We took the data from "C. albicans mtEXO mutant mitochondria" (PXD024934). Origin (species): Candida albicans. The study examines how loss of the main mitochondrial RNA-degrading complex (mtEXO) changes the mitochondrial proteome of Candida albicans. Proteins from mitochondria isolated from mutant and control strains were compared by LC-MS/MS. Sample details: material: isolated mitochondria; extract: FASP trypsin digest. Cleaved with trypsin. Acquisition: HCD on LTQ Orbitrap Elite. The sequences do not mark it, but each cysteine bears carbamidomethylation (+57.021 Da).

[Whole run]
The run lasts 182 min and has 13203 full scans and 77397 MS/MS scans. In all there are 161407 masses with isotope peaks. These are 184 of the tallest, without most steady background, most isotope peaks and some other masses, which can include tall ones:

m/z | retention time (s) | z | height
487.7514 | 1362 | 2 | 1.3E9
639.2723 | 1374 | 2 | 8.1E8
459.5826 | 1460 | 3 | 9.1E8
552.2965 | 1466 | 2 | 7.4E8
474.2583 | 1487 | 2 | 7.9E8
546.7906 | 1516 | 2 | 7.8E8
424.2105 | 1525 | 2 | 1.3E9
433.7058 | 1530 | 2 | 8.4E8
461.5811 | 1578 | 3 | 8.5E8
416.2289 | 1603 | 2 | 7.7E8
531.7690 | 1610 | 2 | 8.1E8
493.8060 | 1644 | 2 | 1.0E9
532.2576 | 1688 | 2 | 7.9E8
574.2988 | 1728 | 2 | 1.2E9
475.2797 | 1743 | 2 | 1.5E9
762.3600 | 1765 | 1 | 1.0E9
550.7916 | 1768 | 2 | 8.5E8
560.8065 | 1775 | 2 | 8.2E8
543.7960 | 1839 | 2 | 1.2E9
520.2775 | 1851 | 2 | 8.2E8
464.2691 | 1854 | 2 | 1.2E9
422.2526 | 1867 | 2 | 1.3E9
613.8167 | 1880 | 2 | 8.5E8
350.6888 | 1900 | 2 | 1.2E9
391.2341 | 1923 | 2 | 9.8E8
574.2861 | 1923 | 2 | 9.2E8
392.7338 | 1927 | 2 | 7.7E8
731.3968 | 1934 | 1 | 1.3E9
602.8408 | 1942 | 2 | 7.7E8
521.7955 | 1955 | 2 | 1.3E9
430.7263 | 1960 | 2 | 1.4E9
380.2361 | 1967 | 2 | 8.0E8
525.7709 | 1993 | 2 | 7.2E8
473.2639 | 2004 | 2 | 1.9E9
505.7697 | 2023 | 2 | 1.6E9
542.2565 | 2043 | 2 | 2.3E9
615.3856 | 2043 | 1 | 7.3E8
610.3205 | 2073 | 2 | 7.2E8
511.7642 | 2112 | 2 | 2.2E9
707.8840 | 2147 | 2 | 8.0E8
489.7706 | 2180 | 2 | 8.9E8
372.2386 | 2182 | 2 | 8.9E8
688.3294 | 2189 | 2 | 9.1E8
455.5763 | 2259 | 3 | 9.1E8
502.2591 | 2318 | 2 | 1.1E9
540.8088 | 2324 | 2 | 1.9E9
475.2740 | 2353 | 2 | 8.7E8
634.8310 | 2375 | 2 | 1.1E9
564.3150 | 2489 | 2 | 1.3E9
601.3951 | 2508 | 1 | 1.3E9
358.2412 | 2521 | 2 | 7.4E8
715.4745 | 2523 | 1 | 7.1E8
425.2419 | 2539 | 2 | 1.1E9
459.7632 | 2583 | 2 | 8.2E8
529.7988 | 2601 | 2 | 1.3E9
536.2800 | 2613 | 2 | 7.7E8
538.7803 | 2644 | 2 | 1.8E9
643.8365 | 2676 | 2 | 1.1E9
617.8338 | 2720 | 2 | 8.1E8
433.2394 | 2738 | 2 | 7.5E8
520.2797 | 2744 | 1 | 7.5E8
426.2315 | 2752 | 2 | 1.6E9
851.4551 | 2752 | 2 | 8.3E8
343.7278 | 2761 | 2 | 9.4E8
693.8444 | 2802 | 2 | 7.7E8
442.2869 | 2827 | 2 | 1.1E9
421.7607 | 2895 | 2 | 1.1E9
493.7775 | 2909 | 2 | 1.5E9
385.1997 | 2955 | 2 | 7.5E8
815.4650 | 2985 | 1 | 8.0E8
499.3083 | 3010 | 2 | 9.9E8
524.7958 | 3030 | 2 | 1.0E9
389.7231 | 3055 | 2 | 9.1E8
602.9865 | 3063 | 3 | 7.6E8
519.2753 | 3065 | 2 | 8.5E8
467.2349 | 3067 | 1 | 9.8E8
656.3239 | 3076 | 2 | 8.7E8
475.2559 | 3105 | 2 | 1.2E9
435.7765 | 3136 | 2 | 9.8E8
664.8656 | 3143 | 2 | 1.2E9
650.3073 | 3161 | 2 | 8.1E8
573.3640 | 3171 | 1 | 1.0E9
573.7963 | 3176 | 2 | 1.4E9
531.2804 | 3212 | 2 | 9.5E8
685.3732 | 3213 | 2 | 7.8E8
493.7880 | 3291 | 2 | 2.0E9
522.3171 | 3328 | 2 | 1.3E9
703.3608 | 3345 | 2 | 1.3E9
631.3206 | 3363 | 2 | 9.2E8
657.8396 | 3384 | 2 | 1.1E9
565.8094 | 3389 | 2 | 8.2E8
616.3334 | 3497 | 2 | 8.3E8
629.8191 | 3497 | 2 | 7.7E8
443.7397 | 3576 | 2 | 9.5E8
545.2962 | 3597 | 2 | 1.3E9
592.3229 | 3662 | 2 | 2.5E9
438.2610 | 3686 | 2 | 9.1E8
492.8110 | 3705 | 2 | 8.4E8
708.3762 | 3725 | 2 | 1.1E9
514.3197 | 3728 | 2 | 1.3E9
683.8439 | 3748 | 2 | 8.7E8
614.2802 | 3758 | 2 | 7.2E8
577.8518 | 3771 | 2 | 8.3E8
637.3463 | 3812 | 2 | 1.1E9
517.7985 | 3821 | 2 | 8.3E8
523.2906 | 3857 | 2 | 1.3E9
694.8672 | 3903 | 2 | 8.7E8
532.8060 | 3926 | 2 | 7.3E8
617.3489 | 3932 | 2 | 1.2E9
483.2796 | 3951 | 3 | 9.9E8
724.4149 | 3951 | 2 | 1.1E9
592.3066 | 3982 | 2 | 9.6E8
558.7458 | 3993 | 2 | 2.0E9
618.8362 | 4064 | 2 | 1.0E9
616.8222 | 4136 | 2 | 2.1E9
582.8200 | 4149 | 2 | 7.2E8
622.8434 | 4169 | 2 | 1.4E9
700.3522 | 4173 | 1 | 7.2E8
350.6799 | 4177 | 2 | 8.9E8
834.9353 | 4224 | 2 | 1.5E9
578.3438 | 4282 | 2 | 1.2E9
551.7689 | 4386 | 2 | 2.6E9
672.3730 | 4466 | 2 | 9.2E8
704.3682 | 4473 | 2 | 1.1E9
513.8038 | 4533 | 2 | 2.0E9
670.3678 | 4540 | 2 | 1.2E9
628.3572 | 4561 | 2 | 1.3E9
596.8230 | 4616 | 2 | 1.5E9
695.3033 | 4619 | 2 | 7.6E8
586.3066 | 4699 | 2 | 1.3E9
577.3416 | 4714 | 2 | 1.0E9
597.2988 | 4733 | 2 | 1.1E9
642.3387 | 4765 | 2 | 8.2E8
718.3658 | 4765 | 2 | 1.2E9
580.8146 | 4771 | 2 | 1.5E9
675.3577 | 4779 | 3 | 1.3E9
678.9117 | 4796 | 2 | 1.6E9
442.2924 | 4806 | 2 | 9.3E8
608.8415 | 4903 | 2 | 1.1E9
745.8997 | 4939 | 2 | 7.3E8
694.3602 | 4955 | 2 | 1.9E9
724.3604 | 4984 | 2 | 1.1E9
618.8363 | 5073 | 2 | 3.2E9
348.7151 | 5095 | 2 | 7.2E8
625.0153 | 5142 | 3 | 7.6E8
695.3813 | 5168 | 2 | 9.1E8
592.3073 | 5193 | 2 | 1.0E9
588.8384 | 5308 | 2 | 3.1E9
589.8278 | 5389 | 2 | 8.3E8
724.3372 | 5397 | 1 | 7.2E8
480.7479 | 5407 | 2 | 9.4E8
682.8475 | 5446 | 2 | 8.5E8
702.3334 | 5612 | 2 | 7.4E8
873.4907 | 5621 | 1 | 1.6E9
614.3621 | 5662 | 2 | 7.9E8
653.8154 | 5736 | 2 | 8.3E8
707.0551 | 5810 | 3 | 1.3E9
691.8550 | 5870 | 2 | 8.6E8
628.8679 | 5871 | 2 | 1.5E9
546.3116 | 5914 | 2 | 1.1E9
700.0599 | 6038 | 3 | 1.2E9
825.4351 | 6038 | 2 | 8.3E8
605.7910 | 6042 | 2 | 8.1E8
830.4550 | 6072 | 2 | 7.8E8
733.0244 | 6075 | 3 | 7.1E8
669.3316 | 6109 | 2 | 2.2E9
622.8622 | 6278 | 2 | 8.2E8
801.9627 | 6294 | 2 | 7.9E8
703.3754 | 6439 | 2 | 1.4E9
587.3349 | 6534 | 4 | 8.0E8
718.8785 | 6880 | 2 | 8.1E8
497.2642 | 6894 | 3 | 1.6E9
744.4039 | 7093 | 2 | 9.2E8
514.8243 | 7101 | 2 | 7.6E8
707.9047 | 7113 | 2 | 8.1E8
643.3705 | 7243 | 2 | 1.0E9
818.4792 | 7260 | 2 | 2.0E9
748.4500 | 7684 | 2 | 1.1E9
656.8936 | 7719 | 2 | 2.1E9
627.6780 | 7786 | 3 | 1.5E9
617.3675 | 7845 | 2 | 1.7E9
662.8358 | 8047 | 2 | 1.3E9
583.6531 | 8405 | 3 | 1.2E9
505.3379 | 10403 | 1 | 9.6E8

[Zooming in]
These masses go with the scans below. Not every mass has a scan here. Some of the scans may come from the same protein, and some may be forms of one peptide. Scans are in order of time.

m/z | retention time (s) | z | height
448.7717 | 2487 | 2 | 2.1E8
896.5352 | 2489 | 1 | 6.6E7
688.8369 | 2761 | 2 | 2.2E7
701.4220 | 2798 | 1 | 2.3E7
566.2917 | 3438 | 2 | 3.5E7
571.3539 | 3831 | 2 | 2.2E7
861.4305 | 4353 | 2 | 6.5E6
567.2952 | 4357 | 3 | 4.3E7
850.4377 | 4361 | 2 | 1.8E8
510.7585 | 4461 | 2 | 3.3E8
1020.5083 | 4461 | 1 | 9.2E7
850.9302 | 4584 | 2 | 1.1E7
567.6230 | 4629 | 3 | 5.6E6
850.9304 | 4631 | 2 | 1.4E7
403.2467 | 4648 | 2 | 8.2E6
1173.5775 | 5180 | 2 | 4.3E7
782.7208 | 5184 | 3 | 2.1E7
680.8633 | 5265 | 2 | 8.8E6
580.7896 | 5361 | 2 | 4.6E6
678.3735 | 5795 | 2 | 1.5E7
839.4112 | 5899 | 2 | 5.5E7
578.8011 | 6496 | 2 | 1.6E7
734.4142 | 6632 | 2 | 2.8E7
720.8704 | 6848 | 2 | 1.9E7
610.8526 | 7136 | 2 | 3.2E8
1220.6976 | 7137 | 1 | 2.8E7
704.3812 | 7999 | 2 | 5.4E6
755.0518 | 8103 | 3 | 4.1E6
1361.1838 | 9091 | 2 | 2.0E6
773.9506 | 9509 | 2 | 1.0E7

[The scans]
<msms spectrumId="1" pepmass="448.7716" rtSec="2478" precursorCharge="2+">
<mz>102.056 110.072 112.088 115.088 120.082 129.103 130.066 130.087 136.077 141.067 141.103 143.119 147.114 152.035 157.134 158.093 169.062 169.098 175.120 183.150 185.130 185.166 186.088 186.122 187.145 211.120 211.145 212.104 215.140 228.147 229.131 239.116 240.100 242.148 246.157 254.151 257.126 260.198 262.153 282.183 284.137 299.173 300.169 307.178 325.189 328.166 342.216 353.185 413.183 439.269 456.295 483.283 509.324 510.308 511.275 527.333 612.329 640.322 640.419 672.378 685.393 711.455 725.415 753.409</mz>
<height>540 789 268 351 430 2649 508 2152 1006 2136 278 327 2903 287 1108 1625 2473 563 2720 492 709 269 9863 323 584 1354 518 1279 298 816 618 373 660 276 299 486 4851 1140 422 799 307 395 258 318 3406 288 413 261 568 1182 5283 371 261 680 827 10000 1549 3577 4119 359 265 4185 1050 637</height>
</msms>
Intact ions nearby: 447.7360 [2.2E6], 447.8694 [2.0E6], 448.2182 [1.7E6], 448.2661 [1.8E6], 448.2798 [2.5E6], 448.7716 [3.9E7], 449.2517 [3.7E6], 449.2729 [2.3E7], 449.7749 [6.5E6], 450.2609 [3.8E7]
First choice: ANAIAPLAR (prob. 99%)
Labelled peaks: 175.12 [y1]; 246.16 [y2]; 456.30 [y4]; 527.33 [y5]; 640.42 [y6]; 711.46 [y7]; 186.09 [b2]; 257.13 [b3]; 228.15 [y2-H2O]; 342.22 [y3-NH3]; 439.27 [y4-NH3]; 510.31 [y5-NH3]; 169.06 [b2-NH3]; 239.12 [b3-H2O]; 240.10 [b3-NH3]; 353.19 [b4-NH3]; 158.09 [a2]; 229.13 [a3]; 141.10 [internal AP-CO]; 157.13 [internal AI-CO]; 169.10 [internal AP]; 183.15 [internal PL-CO]; 185.13 [internal AI]; 211.15 [internal PL]; 282.18 [internal IAP]; 299.17 [internal NAI]; 112.09 [imm(R-NH3)]

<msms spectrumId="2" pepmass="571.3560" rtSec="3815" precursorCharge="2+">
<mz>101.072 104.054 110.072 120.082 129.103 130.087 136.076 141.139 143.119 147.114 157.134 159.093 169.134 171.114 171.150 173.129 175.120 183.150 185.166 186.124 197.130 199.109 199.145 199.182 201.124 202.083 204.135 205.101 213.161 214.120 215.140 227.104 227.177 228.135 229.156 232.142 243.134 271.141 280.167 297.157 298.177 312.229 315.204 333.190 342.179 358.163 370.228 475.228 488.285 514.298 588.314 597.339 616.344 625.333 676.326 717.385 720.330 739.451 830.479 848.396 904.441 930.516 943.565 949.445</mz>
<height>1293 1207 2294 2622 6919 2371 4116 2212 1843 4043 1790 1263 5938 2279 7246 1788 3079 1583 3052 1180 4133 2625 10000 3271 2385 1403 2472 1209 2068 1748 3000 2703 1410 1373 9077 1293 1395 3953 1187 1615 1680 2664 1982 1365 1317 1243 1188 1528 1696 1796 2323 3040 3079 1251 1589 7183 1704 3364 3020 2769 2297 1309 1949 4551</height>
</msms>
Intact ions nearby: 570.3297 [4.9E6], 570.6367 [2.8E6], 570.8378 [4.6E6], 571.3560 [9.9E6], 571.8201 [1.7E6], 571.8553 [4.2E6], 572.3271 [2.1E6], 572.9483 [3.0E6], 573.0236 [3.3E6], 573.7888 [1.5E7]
First choice: VVIITGAGGGLGK (prob. 99%)
Labelled peaks: 147.11 [y1]; 204.14 [y2]; 488.29 [y6]; 280.17 [y7^2]; 616.34 [y8]; 830.48 [y10]; 943.57 [y11]; 199.15 [b2]; 312.23 [b3]; 129.10 [y1-H2O]; 130.09 [y1-NH3]; 186.12 [y2-H2O]; 171.15 [a2]; 228.14 [internal GGL]

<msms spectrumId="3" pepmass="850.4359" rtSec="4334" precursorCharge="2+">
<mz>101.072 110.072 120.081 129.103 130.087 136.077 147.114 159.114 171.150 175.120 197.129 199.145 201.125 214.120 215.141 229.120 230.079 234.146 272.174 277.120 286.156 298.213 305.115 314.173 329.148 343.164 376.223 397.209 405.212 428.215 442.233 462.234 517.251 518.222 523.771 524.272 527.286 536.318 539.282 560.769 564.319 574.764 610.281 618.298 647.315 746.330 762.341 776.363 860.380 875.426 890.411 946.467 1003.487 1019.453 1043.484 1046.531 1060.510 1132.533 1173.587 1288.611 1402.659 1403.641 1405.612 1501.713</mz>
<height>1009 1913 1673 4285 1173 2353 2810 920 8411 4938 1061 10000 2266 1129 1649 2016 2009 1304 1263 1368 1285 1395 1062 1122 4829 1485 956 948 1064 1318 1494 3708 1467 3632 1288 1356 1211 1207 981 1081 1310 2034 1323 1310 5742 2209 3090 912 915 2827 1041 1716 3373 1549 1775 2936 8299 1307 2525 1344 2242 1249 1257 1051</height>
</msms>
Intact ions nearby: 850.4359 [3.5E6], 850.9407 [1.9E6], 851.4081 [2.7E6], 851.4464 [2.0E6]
First choice: VVVNDLGGALDGQGGNSK (prob. 99%)
Labelled peaks: 147.11 [y1]; 234.15 [y2]; 405.21 [y4]; 462.23 [y5]; 647.32 [y7]; 762.34 [y8]; 875.43 [y9]; 946.47 [y10]; 1003.49 [y11]; 1060.51 [y12]; 1173.59 [y13]; 1288.61 [y14]; 1402.66 [y15]; 199.15 [b2]; 298.21 [b3]; 527.29 [b5]; 129.10 [y1-H2O]; 130.09 [y1-NH3]; 1043.48 [y12-NH3]; 171.15 [a2]; 201.13 [internal DL-CO]; 214.12 [internal VN]; 229.12 [internal DL]; 230.08 [internal ND]; 329.15 [internal VND]; 343.16 [internal NDL]; 428.22 [internal VVND]; 442.23 [internal VNDL]; 101.07 [imm(Q)]

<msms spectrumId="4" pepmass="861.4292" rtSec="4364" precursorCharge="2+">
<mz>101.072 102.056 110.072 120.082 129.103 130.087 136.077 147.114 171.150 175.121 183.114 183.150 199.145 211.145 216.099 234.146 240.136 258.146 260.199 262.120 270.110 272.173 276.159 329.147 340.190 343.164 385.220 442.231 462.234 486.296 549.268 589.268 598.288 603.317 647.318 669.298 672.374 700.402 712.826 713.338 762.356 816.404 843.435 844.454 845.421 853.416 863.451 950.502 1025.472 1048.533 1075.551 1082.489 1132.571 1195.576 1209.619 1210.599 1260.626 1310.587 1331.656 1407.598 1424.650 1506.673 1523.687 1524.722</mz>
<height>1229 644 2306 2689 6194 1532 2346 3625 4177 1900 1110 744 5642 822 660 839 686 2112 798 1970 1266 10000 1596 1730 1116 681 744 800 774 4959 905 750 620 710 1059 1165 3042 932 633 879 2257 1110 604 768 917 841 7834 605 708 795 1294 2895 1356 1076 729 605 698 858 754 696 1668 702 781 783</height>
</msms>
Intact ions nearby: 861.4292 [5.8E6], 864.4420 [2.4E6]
Relative to scan 3, the neutral mass is about 21.99 Da heavier. Shared peaks include scan 3's b2, y1, y2, y5 and y7. Moved by the same mass: scan 3's y11 to 1025.47, y12 to 1082.49, y13 to 1195.58, y14 to 1310.59, y15 to 1424.65.
First choice: VVVNDLGGALDGQGGNSK with a sodium ion in place of a proton (+21.982 Da) (unlocalised) (prob. 90%)
Labelled peaks: 147.11 [y1]; 234.15 [y2]; 462.23 [y5]; 647.32 [y7]; 1025.47 [y11]; 1082.49 [y12]; 1195.58 [y13]; 598.29 [y13^2]; 1310.59 [y14]; 1424.65 [y15]; 712.83 [y15^2]; 762.36 [y16^2]; 199.15 [b2]; 1075.55 [b11]; 1132.57 [b12]; 1260.63 [b13]; 129.10 [y1-H2O]; 130.09 [y1-NH3]; 1506.67 [y16-NH3]; 171.15 [a2]; 329.15 [internal VND]; 343.16 [internal NDL]; 442.23 [internal VNDL]; 101.07 [imm(Q)]

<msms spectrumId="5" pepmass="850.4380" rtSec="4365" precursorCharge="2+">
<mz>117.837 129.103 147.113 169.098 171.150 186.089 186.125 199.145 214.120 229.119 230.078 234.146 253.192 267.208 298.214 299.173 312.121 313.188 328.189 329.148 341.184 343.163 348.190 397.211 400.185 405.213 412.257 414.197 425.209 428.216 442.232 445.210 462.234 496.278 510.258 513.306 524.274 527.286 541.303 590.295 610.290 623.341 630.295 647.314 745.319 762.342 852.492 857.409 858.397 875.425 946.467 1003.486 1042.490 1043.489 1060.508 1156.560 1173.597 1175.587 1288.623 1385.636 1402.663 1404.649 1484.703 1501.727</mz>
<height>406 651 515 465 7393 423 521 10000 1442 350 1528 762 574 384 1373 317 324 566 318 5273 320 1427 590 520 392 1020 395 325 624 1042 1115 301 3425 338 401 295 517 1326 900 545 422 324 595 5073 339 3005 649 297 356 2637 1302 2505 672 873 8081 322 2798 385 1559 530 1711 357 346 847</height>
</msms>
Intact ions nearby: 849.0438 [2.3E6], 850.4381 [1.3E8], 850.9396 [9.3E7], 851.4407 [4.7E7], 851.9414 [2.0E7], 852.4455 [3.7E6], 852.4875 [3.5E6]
The same precursor as scan 3. Recurring here: scan 3's y8, y9, y10, y11, y12, y13, y14 and y15.
First choice: VVVNDLGGALDGQGGNSK (prob. 99%)
Labelled peaks: 147.11 [y1]; 234.15 [y2]; 348.19 [y3]; 405.21 [y4]; 462.23 [y5]; 590.30 [y6]; 647.31 [y7]; 762.34 [y8]; 875.43 [y9]; 946.47 [y10]; 1003.49 [y11]; 1060.51 [y12]; 1173.60 [y13]; 1288.62 [y14]; 1402.66 [y15]; 1501.73 [y16]; 199.15 [b2]; 298.21 [b3]; 412.26 [b4]; 527.29 [b5]; 129.10 [y1-H2O]; 445.21 [y5-NH3]; 745.32 [y8-NH3]; 857.41 [y9-H2O]; 858.40 [y9-NH3]; 1042.49 [y12-H2O]; 1043.49 [y12-NH3]; 1156.56 [y13-NH3]; 1385.64 [y15-NH3]; 1484.70 [y16-NH3]; 510.26 [b5-NH3]; 623.34 [b6-NH3]; 171.15 [a2]; 186.09 [internal GQ]; 186.13 [internal VN-CO]; 214.12 [internal VN]; 229.12 [internal DL]; 230.08 [internal ND]; 299.17 [internal LGGA]; 313.19 [internal VVN]; 329.15 [internal VND]; 343.16 [internal NDL]; 400.19 [internal NDLG]; 428.22 [internal VVND]; 442.23 [internal VNDL]

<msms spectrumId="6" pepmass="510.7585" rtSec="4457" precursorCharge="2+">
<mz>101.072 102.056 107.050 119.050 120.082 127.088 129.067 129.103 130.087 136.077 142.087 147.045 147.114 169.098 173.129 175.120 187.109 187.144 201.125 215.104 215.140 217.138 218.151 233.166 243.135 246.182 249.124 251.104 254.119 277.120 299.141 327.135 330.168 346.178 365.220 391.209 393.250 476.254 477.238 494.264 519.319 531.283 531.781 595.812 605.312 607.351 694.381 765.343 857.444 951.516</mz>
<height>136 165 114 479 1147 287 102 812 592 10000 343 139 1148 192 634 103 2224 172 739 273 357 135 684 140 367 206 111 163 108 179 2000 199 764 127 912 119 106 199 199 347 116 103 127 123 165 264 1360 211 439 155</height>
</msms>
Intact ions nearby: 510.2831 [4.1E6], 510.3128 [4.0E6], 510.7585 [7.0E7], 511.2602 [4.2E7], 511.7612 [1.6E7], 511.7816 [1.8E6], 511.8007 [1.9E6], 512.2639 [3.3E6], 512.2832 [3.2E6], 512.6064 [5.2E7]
First choice: YYSLEFAK (prob. 99%)
Labelled peaks: 147.11 [y1]; 218.15 [y2]; 365.22 [y3]; 494.26 [y4]; 607.35 [y5]; 694.38 [y6]; 857.44 [y7]; 327.14 [b2]; 129.10 [y1-H2O]; 130.09 [y1-NH3]; 201.13 [y2-NH3]; 476.25 [y4-H2O]; 477.24 [y4-NH3]; 299.14 [a2]; 215.14 [internal LE-CO]; 243.14 [internal LE]; 249.12 [internal EF-CO]; 251.10 [internal YS]; 277.12 [internal EF]; 330.17 [internal SLE]; 102.06 [imm(E)]; 120.08 [imm(F)]; 136.08 [imm(Y)]

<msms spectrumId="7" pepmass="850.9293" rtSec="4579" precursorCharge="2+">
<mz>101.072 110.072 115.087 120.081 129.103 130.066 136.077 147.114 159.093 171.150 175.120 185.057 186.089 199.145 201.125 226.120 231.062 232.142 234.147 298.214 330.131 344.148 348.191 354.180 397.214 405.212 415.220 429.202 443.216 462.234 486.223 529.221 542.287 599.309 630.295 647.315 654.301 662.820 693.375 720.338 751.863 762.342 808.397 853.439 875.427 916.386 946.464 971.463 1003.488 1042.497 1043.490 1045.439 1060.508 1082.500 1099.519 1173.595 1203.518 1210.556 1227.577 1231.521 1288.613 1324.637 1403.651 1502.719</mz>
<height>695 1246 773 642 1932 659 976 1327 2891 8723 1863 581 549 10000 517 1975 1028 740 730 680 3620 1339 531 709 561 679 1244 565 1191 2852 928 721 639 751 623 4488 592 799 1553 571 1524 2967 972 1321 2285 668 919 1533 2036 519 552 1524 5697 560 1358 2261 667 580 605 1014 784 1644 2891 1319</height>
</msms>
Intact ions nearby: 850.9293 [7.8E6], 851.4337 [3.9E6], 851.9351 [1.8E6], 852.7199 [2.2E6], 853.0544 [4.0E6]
Against scan 5, this peptide measures about 0.98 Da heavier. The peaks in common include that scan's y7, y8, y9, y10, y11, y12, y13 and y14. Moved by the same mass: that scan's y15 to 1403.65, y16 to 1502.72.
First choice: VVVN[+0.9840]DLGGALDGQGGNSK (prob. 99%)
Labelled peaks: 147.11 [y1]; 234.15 [y2]; 348.19 [y3]; 405.21 [y4]; 462.23 [y5]; 647.32 [y7]; 762.34 [y8]; 875.43 [y9]; 946.46 [y10]; 1003.49 [y11]; 1060.51 [y12]; 1173.60 [y13]; 1288.61 [y14]; 1403.65 [y15]; 1502.72 [y16]; 751.86 [y16^2]; 199.15 [b2]; 298.21 [b3]; 129.10 [y1-H2O]; 630.30 [y7-NH3]; 1042.50 [y12-H2O]; 1043.49 [y12-NH3]; 171.15 [a2]; 186.09 [internal GQ]; 231.06 [internal N[+0.9840]D]; 330.13 [internal VN[+0.9840]D]; 344.15 [internal N[+0.9840]DL]; 429.20 [internal VVN[+0.9840]D]; 443.22 [internal VN[+0.9840]DL]; 101.07 [imm(Q)]

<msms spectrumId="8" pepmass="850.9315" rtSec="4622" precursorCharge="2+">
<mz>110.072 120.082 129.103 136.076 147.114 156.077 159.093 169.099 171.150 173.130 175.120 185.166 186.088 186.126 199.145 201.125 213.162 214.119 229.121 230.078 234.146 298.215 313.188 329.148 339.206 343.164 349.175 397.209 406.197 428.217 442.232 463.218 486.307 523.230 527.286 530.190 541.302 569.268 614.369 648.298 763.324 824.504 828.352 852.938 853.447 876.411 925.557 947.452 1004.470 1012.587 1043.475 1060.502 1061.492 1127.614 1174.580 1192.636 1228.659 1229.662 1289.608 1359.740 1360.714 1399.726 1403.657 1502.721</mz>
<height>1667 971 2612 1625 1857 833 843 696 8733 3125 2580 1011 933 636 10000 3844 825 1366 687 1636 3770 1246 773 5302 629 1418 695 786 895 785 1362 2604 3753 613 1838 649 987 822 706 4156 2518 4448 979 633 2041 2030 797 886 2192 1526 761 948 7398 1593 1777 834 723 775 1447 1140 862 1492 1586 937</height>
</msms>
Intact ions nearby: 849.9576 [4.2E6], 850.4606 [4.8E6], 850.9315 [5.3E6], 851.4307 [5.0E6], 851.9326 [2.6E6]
Same precursor as scan 7. A modification may sit on another residue here, which would move the fragments between the two sites. Shared peaks include scan 7's b2, b3, y1, y2, y15 and y16.
First choice: VVVNDLGGALDGQGGN[+0.9840]SK (prob. 99%)
Labelled peaks: 147.11 [y1]; 234.15 [y2]; 349.18 [y3]; 406.20 [y4]; 463.22 [y5]; 648.30 [y7]; 763.32 [y8]; 876.41 [y9]; 947.45 [y10]; 1004.47 [y11]; 1061.49 [y12]; 1174.58 [y13]; 1289.61 [y14]; 1403.66 [y15]; 1502.72 [y16]; 199.15 [b2]; 298.22 [b3]; 527.29 [b5]; 129.10 [y1-H2O]; 1043.48 [y12-H2O]; 171.15 [a2]; 186.09 [internal GQ]; 186.13 [internal VN-CO]; 201.13 [internal DL-CO]; 214.12 [internal VN]; 229.12 [internal DL]; 230.08 [internal ND]; 313.19 [internal VVN]; 329.15 [internal VND]; 343.16 [internal NDL]; 428.22 [internal VVND]; 442.23 [internal VNDL]

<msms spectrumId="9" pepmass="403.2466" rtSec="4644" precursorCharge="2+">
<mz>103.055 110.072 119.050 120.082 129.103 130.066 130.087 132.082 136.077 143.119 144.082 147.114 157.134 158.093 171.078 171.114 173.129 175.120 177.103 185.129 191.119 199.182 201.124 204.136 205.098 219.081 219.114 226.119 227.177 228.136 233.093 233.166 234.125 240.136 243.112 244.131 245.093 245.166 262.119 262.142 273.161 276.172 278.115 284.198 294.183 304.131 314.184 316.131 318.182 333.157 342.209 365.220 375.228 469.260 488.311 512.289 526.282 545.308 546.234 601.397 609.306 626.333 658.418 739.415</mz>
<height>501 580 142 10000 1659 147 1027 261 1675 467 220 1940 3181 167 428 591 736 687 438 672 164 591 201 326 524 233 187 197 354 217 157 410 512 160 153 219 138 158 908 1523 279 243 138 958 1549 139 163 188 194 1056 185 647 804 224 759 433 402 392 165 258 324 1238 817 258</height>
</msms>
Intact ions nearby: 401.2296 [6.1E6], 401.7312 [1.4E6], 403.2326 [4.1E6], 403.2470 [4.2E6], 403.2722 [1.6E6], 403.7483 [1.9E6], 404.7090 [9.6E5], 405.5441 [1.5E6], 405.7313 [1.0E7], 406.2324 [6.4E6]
First choice: FGILIDK (prob. 99%)
Labelled peaks: 147.11 [y1]; 262.14 [y2]; 375.23 [y3]; 488.31 [y4]; 601.40 [y5]; 658.42 [y6]; 205.10 [b2]; 318.18 [b3]; 129.10 [y1-H2O]; 130.09 [y1-NH3]; 244.13 [y2-H2O]; 177.10 [a2]; 143.12 [internal GI-CO]; 171.11 [internal GI]; 199.18 [internal IL-CO]; 227.18 [internal IL]; 284.20 [internal GIL]; 120.08 [imm(F)]

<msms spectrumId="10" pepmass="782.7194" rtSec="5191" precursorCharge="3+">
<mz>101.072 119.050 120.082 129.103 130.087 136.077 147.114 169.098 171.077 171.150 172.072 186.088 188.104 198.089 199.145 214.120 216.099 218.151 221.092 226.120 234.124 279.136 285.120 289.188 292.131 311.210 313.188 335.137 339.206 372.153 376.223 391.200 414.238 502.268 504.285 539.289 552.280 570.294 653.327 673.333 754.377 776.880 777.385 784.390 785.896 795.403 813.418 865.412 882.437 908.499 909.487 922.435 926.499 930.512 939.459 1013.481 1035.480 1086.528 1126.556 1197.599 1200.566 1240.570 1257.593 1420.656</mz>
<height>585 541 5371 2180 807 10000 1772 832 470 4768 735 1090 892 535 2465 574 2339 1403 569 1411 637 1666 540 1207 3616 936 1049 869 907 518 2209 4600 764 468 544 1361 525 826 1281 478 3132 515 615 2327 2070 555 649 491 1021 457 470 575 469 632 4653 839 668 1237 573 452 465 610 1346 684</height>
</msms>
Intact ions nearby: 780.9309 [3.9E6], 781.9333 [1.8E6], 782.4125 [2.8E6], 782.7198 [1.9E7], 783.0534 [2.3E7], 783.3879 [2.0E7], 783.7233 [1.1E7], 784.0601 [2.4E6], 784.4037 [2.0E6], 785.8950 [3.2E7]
First choice: VVNTSSPAGLYGNFGQTNYSAAK (prob. 99%)
Labelled peaks: 147.11 [y1]; 218.15 [y2]; 289.19 [y3]; 376.22 [y4]; 539.29 [y5]; 653.33 [y6]; 754.38 [y7]; 882.44 [y8]; 939.46 [y9]; 1086.53 [y10]; 1200.57 [y11]; 1257.59 [y12]; 1420.66 [y13]; 199.15 [b2]; 313.19 [b3]; 414.24 [b4]; 813.42 [b9]; 926.50 [b10]; 129.10 [y1-H2O]; 130.09 [y1-NH3]; 865.41 [y8-NH3]; 922.44 [y9-NH3]; 1240.57 [y12-NH3]; 570.29 [b6-H2O]; 795.40 [b9-H2O]; 171.15 [a2]; 169.10 [internal PA]; 172.07 [internal GN]; 186.09 [internal GQ]; 188.10 [internal NT-CO]; 198.09 [internal NT-H2O]; 214.12 [internal VN]; 216.10 [internal NT]; 221.09 [internal YG]; 226.12 [internal PAG]; 335.14 [internal YGN]; 339.21 [internal PAGL]; 391.20 [internal GLYG]; 502.27 [internal PAGLY]; 101.07 [imm(Q)]; 120.08 [imm(F)]; 136.08 [imm(Y)]

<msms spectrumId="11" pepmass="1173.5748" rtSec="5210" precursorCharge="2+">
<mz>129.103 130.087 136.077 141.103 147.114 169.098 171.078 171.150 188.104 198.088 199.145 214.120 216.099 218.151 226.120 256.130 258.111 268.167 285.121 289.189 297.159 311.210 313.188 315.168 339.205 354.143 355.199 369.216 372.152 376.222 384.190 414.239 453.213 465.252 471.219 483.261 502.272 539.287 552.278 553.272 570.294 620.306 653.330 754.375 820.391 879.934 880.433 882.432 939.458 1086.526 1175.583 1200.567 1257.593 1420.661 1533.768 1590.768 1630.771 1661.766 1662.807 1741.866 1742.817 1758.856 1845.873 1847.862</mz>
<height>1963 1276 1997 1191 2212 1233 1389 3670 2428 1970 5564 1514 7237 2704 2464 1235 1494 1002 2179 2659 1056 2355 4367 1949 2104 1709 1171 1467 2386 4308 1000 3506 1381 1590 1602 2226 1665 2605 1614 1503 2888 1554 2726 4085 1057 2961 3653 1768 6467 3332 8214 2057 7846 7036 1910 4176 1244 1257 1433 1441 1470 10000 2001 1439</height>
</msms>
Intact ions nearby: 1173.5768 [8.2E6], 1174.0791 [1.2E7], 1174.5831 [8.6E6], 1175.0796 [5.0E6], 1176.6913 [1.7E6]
The same neutral mass as scan 10, at another charge and at about the same time. Recurring here: scan 10's y6, y7, y8, y9, y10, y11, y12 and y13.
First choice: VVNTSSPAGLYGNFGQTNYSAAK (prob. 99%)
Labelled peaks: 147.11 [y1]; 218.15 [y2]; 289.19 [y3]; 376.22 [y4]; 539.29 [y5]; 653.33 [y6]; 754.38 [y7]; 882.43 [y8]; 939.46 [y9]; 1086.53 [y10]; 1200.57 [y11]; 1257.59 [y12]; 1420.66 [y13]; 1590.77 [y15]; 1758.86 [y17]; 879.93 [y17^2]; 1845.87 [y18]; 199.15 [b2]; 313.19 [b3]; 414.24 [b4]; 129.10 [y1-H2O]; 130.09 [y1-NH3]; 483.26 [b5-H2O]; 570.29 [b6-H2O]; 171.15 [a2]; 141.10 [internal PA-CO]; 169.10 [internal PA]; 188.10 [internal NT-CO]; 198.09 [internal NT-H2O]; 214.12 [internal VN]; 216.10 [internal NT]; 226.12 [internal PAG]; 256.13 [internal SPA]; 297.16 [internal VNT-H2O]; 315.17 [internal VNT]; 339.21 [internal PAGL]; 502.27 [internal PAGLY]; 136.08 [imm(Y)]; 880.43 [y17^2 isotope]

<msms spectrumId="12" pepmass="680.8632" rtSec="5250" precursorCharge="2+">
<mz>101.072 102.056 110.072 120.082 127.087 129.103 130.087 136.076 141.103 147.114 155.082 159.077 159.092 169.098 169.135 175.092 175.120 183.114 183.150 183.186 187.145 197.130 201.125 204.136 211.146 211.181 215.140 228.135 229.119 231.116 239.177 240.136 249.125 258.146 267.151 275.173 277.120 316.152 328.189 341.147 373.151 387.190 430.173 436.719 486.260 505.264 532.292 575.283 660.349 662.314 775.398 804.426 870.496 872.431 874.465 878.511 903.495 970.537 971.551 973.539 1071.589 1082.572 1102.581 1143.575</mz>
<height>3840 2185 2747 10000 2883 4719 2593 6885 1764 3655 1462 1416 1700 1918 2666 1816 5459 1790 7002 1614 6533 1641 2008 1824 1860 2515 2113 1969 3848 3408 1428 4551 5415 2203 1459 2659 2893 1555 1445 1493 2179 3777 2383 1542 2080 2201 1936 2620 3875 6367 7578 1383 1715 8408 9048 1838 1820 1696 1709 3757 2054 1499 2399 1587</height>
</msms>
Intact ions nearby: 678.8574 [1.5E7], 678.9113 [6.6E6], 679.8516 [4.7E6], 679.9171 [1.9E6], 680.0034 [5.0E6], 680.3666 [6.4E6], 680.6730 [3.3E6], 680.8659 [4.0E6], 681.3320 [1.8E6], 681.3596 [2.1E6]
First choice: not identified
A peptide near this m/z would explain some peaks: ASVEVVISPTSDR (2+), giving 159.08 [b2]; 175.12 [y1]; 258.15 [b3]; 387.19 [b4]; 575.28 [y5]; 662.31 [y6]; 775.40 [y7]; 874.47 [y8]; 1102.58 [y10]

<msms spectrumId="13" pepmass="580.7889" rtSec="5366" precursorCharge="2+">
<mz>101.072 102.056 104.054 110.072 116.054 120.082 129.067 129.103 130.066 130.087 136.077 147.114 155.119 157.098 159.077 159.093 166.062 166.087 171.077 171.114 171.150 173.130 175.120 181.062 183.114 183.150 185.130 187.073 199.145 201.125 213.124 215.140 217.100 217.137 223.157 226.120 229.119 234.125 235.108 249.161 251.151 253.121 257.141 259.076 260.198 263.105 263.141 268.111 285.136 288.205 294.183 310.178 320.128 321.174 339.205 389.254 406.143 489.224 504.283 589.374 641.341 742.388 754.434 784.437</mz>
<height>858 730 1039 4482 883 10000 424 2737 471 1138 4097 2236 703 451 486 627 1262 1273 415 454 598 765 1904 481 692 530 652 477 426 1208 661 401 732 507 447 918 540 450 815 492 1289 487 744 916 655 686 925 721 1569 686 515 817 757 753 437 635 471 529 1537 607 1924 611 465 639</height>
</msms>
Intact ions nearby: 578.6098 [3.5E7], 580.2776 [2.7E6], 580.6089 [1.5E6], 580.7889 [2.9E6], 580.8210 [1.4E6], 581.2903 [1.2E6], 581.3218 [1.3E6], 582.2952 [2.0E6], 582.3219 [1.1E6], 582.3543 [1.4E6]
First choice: FDGVTSMLYK (prob. 99%)
Labelled peaks: 147.11 [y1]; 310.18 [y2]; 641.34 [y5]; 321.17 [y5^2]; 742.39 [y6]; 263.11 [b2]; 320.13 [b3]; 129.10 [y1-H2O]; 130.09 [y1-NH3]; 235.11 [a2]; 104.05 [imm(M)]; 120.08 [imm(F)]; 136.08 [imm(Y)]

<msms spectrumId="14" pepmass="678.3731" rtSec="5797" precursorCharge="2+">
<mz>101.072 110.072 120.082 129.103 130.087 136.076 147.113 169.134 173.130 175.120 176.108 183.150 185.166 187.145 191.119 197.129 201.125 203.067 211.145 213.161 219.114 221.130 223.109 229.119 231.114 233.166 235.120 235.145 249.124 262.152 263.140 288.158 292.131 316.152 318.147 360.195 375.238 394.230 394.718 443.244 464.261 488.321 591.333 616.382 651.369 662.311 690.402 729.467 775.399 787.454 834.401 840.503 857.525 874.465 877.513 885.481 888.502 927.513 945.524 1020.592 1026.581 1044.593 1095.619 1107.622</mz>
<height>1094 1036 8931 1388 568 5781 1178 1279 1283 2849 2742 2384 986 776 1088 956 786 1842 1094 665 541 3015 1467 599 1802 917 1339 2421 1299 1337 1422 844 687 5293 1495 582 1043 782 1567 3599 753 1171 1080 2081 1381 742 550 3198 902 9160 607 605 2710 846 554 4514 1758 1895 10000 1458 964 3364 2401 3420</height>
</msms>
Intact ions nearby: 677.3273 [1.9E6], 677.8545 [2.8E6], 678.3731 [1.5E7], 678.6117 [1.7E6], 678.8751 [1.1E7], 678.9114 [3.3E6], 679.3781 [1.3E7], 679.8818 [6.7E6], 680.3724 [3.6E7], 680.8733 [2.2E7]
First choice: FTSYQLQLLSR (prob. 99%)
Labelled peaks: 175.12 [y1]; 262.15 [y2]; 375.24 [y3]; 488.32 [y4]; 616.38 [y5]; 729.47 [y6]; 857.53 [y7]; 1020.59 [y8]; 1107.62 [y9]; 249.12 [b2]; 840.50 [y7-NH3]; 231.11 [b2-H2O]; 318.15 [b3-H2O]; 221.13 [a2]; 101.07 [imm(Q)]; 120.08 [imm(F)]; 136.08 [imm(Y)]

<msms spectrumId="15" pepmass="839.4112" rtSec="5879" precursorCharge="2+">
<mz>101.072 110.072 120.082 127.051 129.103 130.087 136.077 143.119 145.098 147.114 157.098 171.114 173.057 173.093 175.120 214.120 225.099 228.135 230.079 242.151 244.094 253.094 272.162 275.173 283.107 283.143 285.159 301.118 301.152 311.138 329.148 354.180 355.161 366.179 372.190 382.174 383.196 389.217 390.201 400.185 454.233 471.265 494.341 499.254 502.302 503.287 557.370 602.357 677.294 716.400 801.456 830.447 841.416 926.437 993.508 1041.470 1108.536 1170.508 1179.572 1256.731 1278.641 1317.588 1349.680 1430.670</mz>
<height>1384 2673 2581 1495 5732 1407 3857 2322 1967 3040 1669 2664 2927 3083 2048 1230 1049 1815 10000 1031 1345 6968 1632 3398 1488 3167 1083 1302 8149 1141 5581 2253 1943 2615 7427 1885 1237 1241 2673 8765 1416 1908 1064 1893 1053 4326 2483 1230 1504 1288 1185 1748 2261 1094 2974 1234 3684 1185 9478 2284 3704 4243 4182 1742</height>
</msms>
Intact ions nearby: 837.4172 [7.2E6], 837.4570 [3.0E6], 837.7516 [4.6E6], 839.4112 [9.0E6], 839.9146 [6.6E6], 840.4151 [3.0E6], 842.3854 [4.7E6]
First choice: N[+0.9840]GGVAVADYNNVLDGAK (prob. 98%)
Labelled peaks: 147.11 [y1]; 275.17 [y3]; 390.20 [y4]; 503.29 [y5]; 602.36 [y6]; 716.40 [y7]; 830.45 [y8]; 993.51 [y9]; 1108.54 [y10]; 1179.57 [y11]; 1278.64 [y12]; 1349.68 [y13]; 173.06 [b2]; 230.08 [b3]; 329.15 [b4]; 400.19 [b5]; 499.25 [b6]; 129.10 [y1-H2O]; 130.09 [y1-NH3]; 372.19 [y4-H2O]; 311.14 [b4-H2O]; 382.17 [b5-H2O]; 301.15 [a4]; 143.12 [internal VA-CO]; 157.10 [internal GV]; 171.11 [internal VA]; 214.12 [internal NV]; 228.14 [internal GVA]; 242.15 [internal AVA]; 244.09 [internal DGA]; 285.16 [internal GGVA]; 136.08 [imm(Y)]

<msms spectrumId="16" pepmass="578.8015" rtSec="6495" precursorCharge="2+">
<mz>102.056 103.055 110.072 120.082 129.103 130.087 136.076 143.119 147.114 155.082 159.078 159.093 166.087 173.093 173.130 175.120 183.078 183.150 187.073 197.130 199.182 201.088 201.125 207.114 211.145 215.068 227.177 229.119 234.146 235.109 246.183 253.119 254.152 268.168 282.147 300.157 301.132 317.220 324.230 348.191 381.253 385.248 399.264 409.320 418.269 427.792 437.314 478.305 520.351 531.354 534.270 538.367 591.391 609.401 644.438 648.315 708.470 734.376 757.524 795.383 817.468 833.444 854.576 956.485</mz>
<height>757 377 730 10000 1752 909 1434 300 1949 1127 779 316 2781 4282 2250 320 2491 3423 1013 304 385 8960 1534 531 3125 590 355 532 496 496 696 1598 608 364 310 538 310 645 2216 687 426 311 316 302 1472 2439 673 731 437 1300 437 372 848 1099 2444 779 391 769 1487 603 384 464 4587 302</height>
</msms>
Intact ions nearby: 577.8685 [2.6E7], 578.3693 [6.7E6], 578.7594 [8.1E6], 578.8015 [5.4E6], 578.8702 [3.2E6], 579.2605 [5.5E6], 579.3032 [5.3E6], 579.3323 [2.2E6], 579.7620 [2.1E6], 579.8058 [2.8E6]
First choice: KVTEEFVASF (prob. 35%)
Labelled peaks: 166.09 [y1]; 253.12 [y2]; 734.38 [b6]; 833.44 [b7]; 235.11 [y2-H2O]; 211.15 [b2-NH3]; 102.06 [imm(E)]; 120.08 [imm(F)]

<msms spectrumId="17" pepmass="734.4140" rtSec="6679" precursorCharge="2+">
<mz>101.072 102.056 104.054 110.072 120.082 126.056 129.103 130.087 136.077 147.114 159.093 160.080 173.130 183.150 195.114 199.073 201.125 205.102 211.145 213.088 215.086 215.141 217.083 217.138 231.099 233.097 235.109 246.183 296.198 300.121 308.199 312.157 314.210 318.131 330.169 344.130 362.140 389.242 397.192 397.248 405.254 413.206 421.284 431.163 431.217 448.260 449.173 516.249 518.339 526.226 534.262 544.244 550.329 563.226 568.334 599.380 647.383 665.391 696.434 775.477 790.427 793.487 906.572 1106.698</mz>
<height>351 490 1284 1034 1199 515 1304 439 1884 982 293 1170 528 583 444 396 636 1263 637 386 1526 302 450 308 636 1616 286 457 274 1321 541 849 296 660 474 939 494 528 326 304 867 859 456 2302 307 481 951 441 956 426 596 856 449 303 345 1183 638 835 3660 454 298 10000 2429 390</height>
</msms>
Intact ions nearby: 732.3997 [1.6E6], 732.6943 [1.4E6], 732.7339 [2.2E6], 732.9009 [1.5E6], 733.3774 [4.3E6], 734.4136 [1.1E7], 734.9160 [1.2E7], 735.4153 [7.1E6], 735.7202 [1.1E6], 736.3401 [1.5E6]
First choice: MTESILPPPILEK (prob. 99%)
Labelled peaks: 147.11 [y1]; 389.24 [y3]; 599.38 [y5]; 696.43 [y6]; 793.49 [y7]; 397.25 [y7^2]; 906.57 [y8]; 1106.70 [y10]; 233.10 [b2]; 362.14 [b3]; 449.17 [b4]; 129.10 [y1-H2O]; 130.09 [y1-NH3]; 775.48 [y7-H2O]; 215.09 [b2-H2O]; 344.13 [b3-H2O]; 431.16 [b4-H2O]; 544.24 [b5-H2O]; 205.10 [a2]; 173.13 [internal SI-CO]; 183.15 [internal LP-CO]; 195.11 [internal PP]; 199.07 [internal ES-H2O]; 201.13 [internal SI]; 211.15 [internal LP]; 213.09 [internal TE-H2O]; 217.08 [internal ES]; 231.10 [internal TE]; 296.20 [internal SIL-H2O]; 300.12 [internal TES-H2O]; 308.20 [internal LPP]; 312.16 [internal ESI-H2O]; 314.21 [internal SIL]; 318.13 [internal TES]; 330.17 [internal ESI]; 405.25 [internal LPPP]; 421.28 [internal ILPP]; 431.22 [internal TESI]; 518.34 [internal PPPIL]; 550.33 [internal PPILE]; 647.38 [internal PPPILE]; 102.06 [imm(E)]; 104.05 [imm(M)]

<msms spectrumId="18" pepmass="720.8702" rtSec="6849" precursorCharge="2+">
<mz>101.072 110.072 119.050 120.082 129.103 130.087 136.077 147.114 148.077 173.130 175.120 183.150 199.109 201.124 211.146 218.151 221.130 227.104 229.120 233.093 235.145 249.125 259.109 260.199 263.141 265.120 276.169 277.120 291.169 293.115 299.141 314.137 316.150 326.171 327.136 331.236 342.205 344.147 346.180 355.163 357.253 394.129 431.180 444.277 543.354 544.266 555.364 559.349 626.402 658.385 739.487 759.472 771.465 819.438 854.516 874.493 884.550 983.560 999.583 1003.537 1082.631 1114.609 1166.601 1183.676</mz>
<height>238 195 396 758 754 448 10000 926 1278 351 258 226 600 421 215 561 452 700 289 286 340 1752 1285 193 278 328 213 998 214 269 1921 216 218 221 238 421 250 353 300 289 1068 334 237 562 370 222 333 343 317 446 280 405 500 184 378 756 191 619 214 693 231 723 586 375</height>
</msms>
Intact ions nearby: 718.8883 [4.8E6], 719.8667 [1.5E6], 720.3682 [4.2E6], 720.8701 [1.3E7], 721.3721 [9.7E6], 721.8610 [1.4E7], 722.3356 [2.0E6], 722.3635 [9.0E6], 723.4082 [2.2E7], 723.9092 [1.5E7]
First choice: YYDDLIDVSPLK (prob. 99%)
Labelled peaks: 147.11 [y1]; 260.20 [y2]; 357.25 [y3]; 543.35 [y5]; 658.39 [y6]; 771.47 [y7]; 884.55 [y8]; 999.58 [y9]; 1114.61 [y10]; 327.14 [b2]; 129.10 [y1-H2O]; 130.09 [y1-NH3]; 299.14 [a2]; 183.15 [internal PL-CO]; 201.12 [internal DL-CO]; 211.15 [internal PL]; 229.12 [internal DL]; 342.21 [internal DLI]; 344.15 [internal DDL]; 394.13 [internal YDD]; 136.08 [imm(Y)]

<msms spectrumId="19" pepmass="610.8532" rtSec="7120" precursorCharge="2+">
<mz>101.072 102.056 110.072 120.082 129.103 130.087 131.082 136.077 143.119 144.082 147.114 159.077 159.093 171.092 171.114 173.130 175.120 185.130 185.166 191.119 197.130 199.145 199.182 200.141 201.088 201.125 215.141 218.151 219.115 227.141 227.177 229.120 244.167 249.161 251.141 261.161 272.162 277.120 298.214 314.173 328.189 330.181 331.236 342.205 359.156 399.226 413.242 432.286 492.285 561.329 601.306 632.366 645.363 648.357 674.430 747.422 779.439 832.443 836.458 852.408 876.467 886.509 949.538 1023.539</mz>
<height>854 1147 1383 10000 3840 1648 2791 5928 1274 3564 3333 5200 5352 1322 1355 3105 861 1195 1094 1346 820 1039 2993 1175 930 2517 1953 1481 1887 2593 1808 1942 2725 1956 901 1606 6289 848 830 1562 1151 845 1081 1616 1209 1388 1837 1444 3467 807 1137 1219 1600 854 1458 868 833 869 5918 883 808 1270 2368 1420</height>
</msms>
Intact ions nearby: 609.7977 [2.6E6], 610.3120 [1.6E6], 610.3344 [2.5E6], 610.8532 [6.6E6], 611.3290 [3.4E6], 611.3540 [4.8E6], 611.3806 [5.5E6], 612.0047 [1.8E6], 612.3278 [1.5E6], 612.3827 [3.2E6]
First choice: SALLGFAETLAK (prob. 99%)
Labelled peaks: 147.11 [y1]; 218.15 [y2]; 331.24 [y3]; 432.29 [y4]; 561.33 [y5]; 632.37 [y6]; 779.44 [y7]; 836.46 [y8]; 949.54 [y9]; 159.08 [b2]; 272.16 [b3]; 129.10 [y1-H2O]; 130.09 [y1-NH3]; 200.14 [y2-H2O]; 201.13 [y2-NH3]; 131.08 [a2]; 244.17 [a3]; 298.21 [internal ALL]; 102.06 [imm(E)]; 120.08 [imm(F)]

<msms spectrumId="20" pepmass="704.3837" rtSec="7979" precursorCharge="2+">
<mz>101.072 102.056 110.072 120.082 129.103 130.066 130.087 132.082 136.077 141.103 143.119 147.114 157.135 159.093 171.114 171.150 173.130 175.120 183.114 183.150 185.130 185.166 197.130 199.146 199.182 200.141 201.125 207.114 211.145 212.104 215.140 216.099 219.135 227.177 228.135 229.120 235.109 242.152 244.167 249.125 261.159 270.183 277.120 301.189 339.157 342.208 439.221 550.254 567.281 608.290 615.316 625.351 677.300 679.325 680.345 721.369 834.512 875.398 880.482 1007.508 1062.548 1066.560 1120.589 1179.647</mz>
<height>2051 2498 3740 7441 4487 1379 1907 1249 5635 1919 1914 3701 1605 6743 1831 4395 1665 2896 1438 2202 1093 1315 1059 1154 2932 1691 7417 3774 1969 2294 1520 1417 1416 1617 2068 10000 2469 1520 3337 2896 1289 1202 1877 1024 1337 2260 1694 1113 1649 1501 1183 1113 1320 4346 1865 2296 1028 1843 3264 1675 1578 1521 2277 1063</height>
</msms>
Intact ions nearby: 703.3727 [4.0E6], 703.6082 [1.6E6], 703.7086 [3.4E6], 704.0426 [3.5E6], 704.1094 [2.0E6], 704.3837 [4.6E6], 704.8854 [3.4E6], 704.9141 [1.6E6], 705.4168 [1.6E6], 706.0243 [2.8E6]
First choice: VELWSLIQYEK (prob. 99%)
Labelled peaks: 147.11 [y1]; 439.22 [y3]; 567.28 [y4]; 880.48 [y7]; 1066.56 [y8]; 1179.65 [y9]; 229.12 [b2]; 342.21 [b3]; 615.32 [b5]; 129.10 [y1-H2O]; 130.09 [y1-NH3]; 550.25 [y4-NH3]; 201.13 [a2]; 101.07 [imm(Q)]; 102.06 [imm(E)]; 136.08 [imm(Y)]; 159.09 [imm(W)]

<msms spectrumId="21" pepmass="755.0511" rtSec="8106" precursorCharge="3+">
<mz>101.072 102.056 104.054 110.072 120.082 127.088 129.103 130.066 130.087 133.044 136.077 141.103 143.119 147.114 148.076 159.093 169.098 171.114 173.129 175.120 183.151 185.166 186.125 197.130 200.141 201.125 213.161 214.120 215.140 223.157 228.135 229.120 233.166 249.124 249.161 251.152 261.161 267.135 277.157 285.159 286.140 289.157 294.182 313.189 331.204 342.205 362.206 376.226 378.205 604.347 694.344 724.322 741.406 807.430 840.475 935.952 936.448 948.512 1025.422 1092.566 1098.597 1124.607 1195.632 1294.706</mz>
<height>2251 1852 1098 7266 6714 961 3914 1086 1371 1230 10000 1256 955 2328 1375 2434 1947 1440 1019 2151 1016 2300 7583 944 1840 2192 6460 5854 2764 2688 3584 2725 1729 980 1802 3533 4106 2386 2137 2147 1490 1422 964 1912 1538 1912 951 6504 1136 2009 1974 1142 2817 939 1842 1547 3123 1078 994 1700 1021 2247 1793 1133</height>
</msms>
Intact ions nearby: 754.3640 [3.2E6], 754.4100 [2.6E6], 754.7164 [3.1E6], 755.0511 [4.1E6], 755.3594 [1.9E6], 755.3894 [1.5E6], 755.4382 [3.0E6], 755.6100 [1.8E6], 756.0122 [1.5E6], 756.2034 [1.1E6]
First choice: HLTDEQWDLGNIVHTLTNR isolated at M+1 (prob. 95%)
Labelled peaks: 175.12 [y1]; 289.16 [y2]; 604.35 [y5]; 741.41 [y6]; 840.48 [y7]; 1124.61 [y10]; 251.15 [b2]; 724.32 [b6]; 1025.42 [b8]; 362.21 [y6-H2O^2]; 223.16 [a2]; 101.07 [imm(Q)]; 102.06 [imm(E)]; 110.07 [imm(H)]; 159.09 [imm(W)]

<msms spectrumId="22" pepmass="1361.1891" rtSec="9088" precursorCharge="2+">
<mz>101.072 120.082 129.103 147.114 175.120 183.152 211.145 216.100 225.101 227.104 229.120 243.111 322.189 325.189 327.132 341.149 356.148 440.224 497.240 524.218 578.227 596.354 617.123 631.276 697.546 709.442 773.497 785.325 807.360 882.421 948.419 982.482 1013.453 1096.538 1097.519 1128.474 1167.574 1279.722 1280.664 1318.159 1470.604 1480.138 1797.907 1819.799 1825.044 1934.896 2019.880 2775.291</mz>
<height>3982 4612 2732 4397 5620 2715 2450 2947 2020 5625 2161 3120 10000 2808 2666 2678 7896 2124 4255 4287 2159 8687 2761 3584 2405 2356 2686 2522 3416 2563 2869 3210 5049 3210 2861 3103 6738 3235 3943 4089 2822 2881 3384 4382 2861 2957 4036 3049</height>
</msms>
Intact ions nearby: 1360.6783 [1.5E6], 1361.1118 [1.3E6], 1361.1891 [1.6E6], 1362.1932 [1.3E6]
First choice: unknown

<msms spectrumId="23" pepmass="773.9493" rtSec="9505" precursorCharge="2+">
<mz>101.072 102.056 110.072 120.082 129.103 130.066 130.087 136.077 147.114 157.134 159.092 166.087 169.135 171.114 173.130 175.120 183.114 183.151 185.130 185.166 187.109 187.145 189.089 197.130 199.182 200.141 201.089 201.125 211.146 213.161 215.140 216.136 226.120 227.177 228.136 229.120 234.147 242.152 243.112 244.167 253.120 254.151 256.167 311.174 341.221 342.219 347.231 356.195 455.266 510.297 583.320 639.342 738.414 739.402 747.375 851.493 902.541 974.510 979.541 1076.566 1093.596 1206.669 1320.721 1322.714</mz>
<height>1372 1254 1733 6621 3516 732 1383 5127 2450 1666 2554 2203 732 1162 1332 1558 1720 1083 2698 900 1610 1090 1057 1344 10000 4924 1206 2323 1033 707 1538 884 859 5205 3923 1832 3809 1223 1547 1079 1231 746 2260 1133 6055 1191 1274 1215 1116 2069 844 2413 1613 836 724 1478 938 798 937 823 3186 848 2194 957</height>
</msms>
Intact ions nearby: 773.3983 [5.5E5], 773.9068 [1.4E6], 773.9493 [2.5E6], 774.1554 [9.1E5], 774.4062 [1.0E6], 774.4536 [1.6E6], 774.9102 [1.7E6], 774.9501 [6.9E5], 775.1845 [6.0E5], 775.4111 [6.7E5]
First choice: IININQLVEYISK (prob. 99%)
Labelled peaks: 147.11 [y1]; 234.15 [y2]; 347.23 [y3]; 510.30 [y4]; 639.34 [y5]; 738.41 [y6]; 851.49 [y7]; 1093.60 [y9]; 1320.72 [y11]; 227.18 [b2]; 341.22 [b3]; 129.10 [y1-H2O]; 130.09 [y1-NH3]; 216.14 [y2-H2O]; 1076.57 [y9-NH3]; 199.18 [a2]; 173.13 [internal IS-CO]; 183.11 [internal IS-H2O]; 185.17 [internal LV-CO]; 200.14 [internal IN-CO]; 201.13 [internal IS]; 213.16 [internal LV]; 228.14 [internal IN]; 229.12 [internal VE]; 242.15 [internal QL]; 243.11 [internal NQ]; 356.20 [internal INQ]; 455.27 [internal ININ]; 101.07 [imm(Q)]; 102.06 [imm(E)]; 136.08 [imm(Y)]

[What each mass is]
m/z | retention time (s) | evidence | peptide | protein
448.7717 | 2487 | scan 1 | ANAIAPLAR | FOX2
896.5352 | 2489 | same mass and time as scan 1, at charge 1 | ANAIAPLAR | FOX2
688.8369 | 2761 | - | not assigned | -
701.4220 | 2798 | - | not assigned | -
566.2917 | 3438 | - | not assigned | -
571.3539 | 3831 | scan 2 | VVIITGAGGGLGK | FOX2
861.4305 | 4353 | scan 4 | VVVNDLGGALDGQGGNSK with a sodium ion in place of a proton (+21.982 Da) (unlocalised) | FOX2
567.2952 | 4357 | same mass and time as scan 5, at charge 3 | VVVNDLGGALDGQGGNSK | FOX2
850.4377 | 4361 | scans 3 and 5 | VVVNDLGGALDGQGGNSK | FOX2
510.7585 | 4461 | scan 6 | YYSLEFAK | FOX2
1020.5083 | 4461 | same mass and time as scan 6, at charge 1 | YYSLEFAK | FOX2
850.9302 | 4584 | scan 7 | VVVN[+0.9840]DLGGALDGQGGNSK | FOX2
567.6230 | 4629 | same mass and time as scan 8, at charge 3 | VVVNDLGGALDGQGGN[+0.9840]SK | FOX2
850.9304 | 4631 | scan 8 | VVVNDLGGALDGQGGN[+0.9840]SK | FOX2
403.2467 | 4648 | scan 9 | FGILIDK | Glycogenin glucosyltransferase (A0A1D8PCG4)
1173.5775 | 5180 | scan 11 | VVNTSSPAGLYGNFGQTNYSAAK | FOX2
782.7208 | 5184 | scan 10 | VVNTSSPAGLYGNFGQTNYSAAK | FOX2
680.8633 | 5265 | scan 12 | not assigned | -
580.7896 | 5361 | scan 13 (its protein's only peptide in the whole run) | FDGVTSMLYK | GLC3 (rests on one peptide)
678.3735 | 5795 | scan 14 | FTSYQLQLLSR | Glycogenin glucosyltransferase (A0A1D8PCG4)
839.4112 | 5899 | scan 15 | N[+0.9840]GGVAVADYNNVLDGAK | FOX2
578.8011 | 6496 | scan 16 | KVTEEFVASF (only a guess) | ATP1, if the peptide is right
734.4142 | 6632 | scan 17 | MTESILPPPILEK | FOX2
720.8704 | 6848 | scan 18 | YYDDLIDVSPLK | Glycogenin glucosyltransferase (A0A1D8PCG4)
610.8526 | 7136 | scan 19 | SALLGFAETLAK | FOX2
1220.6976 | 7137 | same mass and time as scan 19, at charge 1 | SALLGFAETLAK | FOX2
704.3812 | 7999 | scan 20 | VELWSLIQYEK | Glycogenin glucosyltransferase (A0A1D8PCG4)
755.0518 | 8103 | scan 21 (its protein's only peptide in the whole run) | HLTDEQWDLGNIVHTLTNR isolated at M+1 | GLC3 (rests on one peptide)
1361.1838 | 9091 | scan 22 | not assigned | -
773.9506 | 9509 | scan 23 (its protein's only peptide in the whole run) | IININQLVEYISK | RIB3 (rests on one peptide)

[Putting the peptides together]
- Scans 1, 2, 3, 4, 5, 6, 7, 8, 10, 11, 15, 17 and 19: 8 peptides of Peroxisomal hydratase-dehydrogenase-epimerase (FOX2, A0A1D8PJ13). These scans cover residues 10-30, 35-52, 64-80, 145-179, 188-196 and 199-211 of its 906 residues.
- Scans 9, 14, 18 and 20: 4 peptides of Glycogenin glucosyltransferase (CAALFM_C101360CA, A0A1D8PCG4). These scans cover residues 41-47, 50-72 and 95-105 of its 660 residues.
- Scans 13 and 21: 2 peptides of 1,4-alpha-glucan-branching enzyme (GLC3, A0A1D8PQ59). These scans cover residues 342-351 and 439-457 of its 684 residues.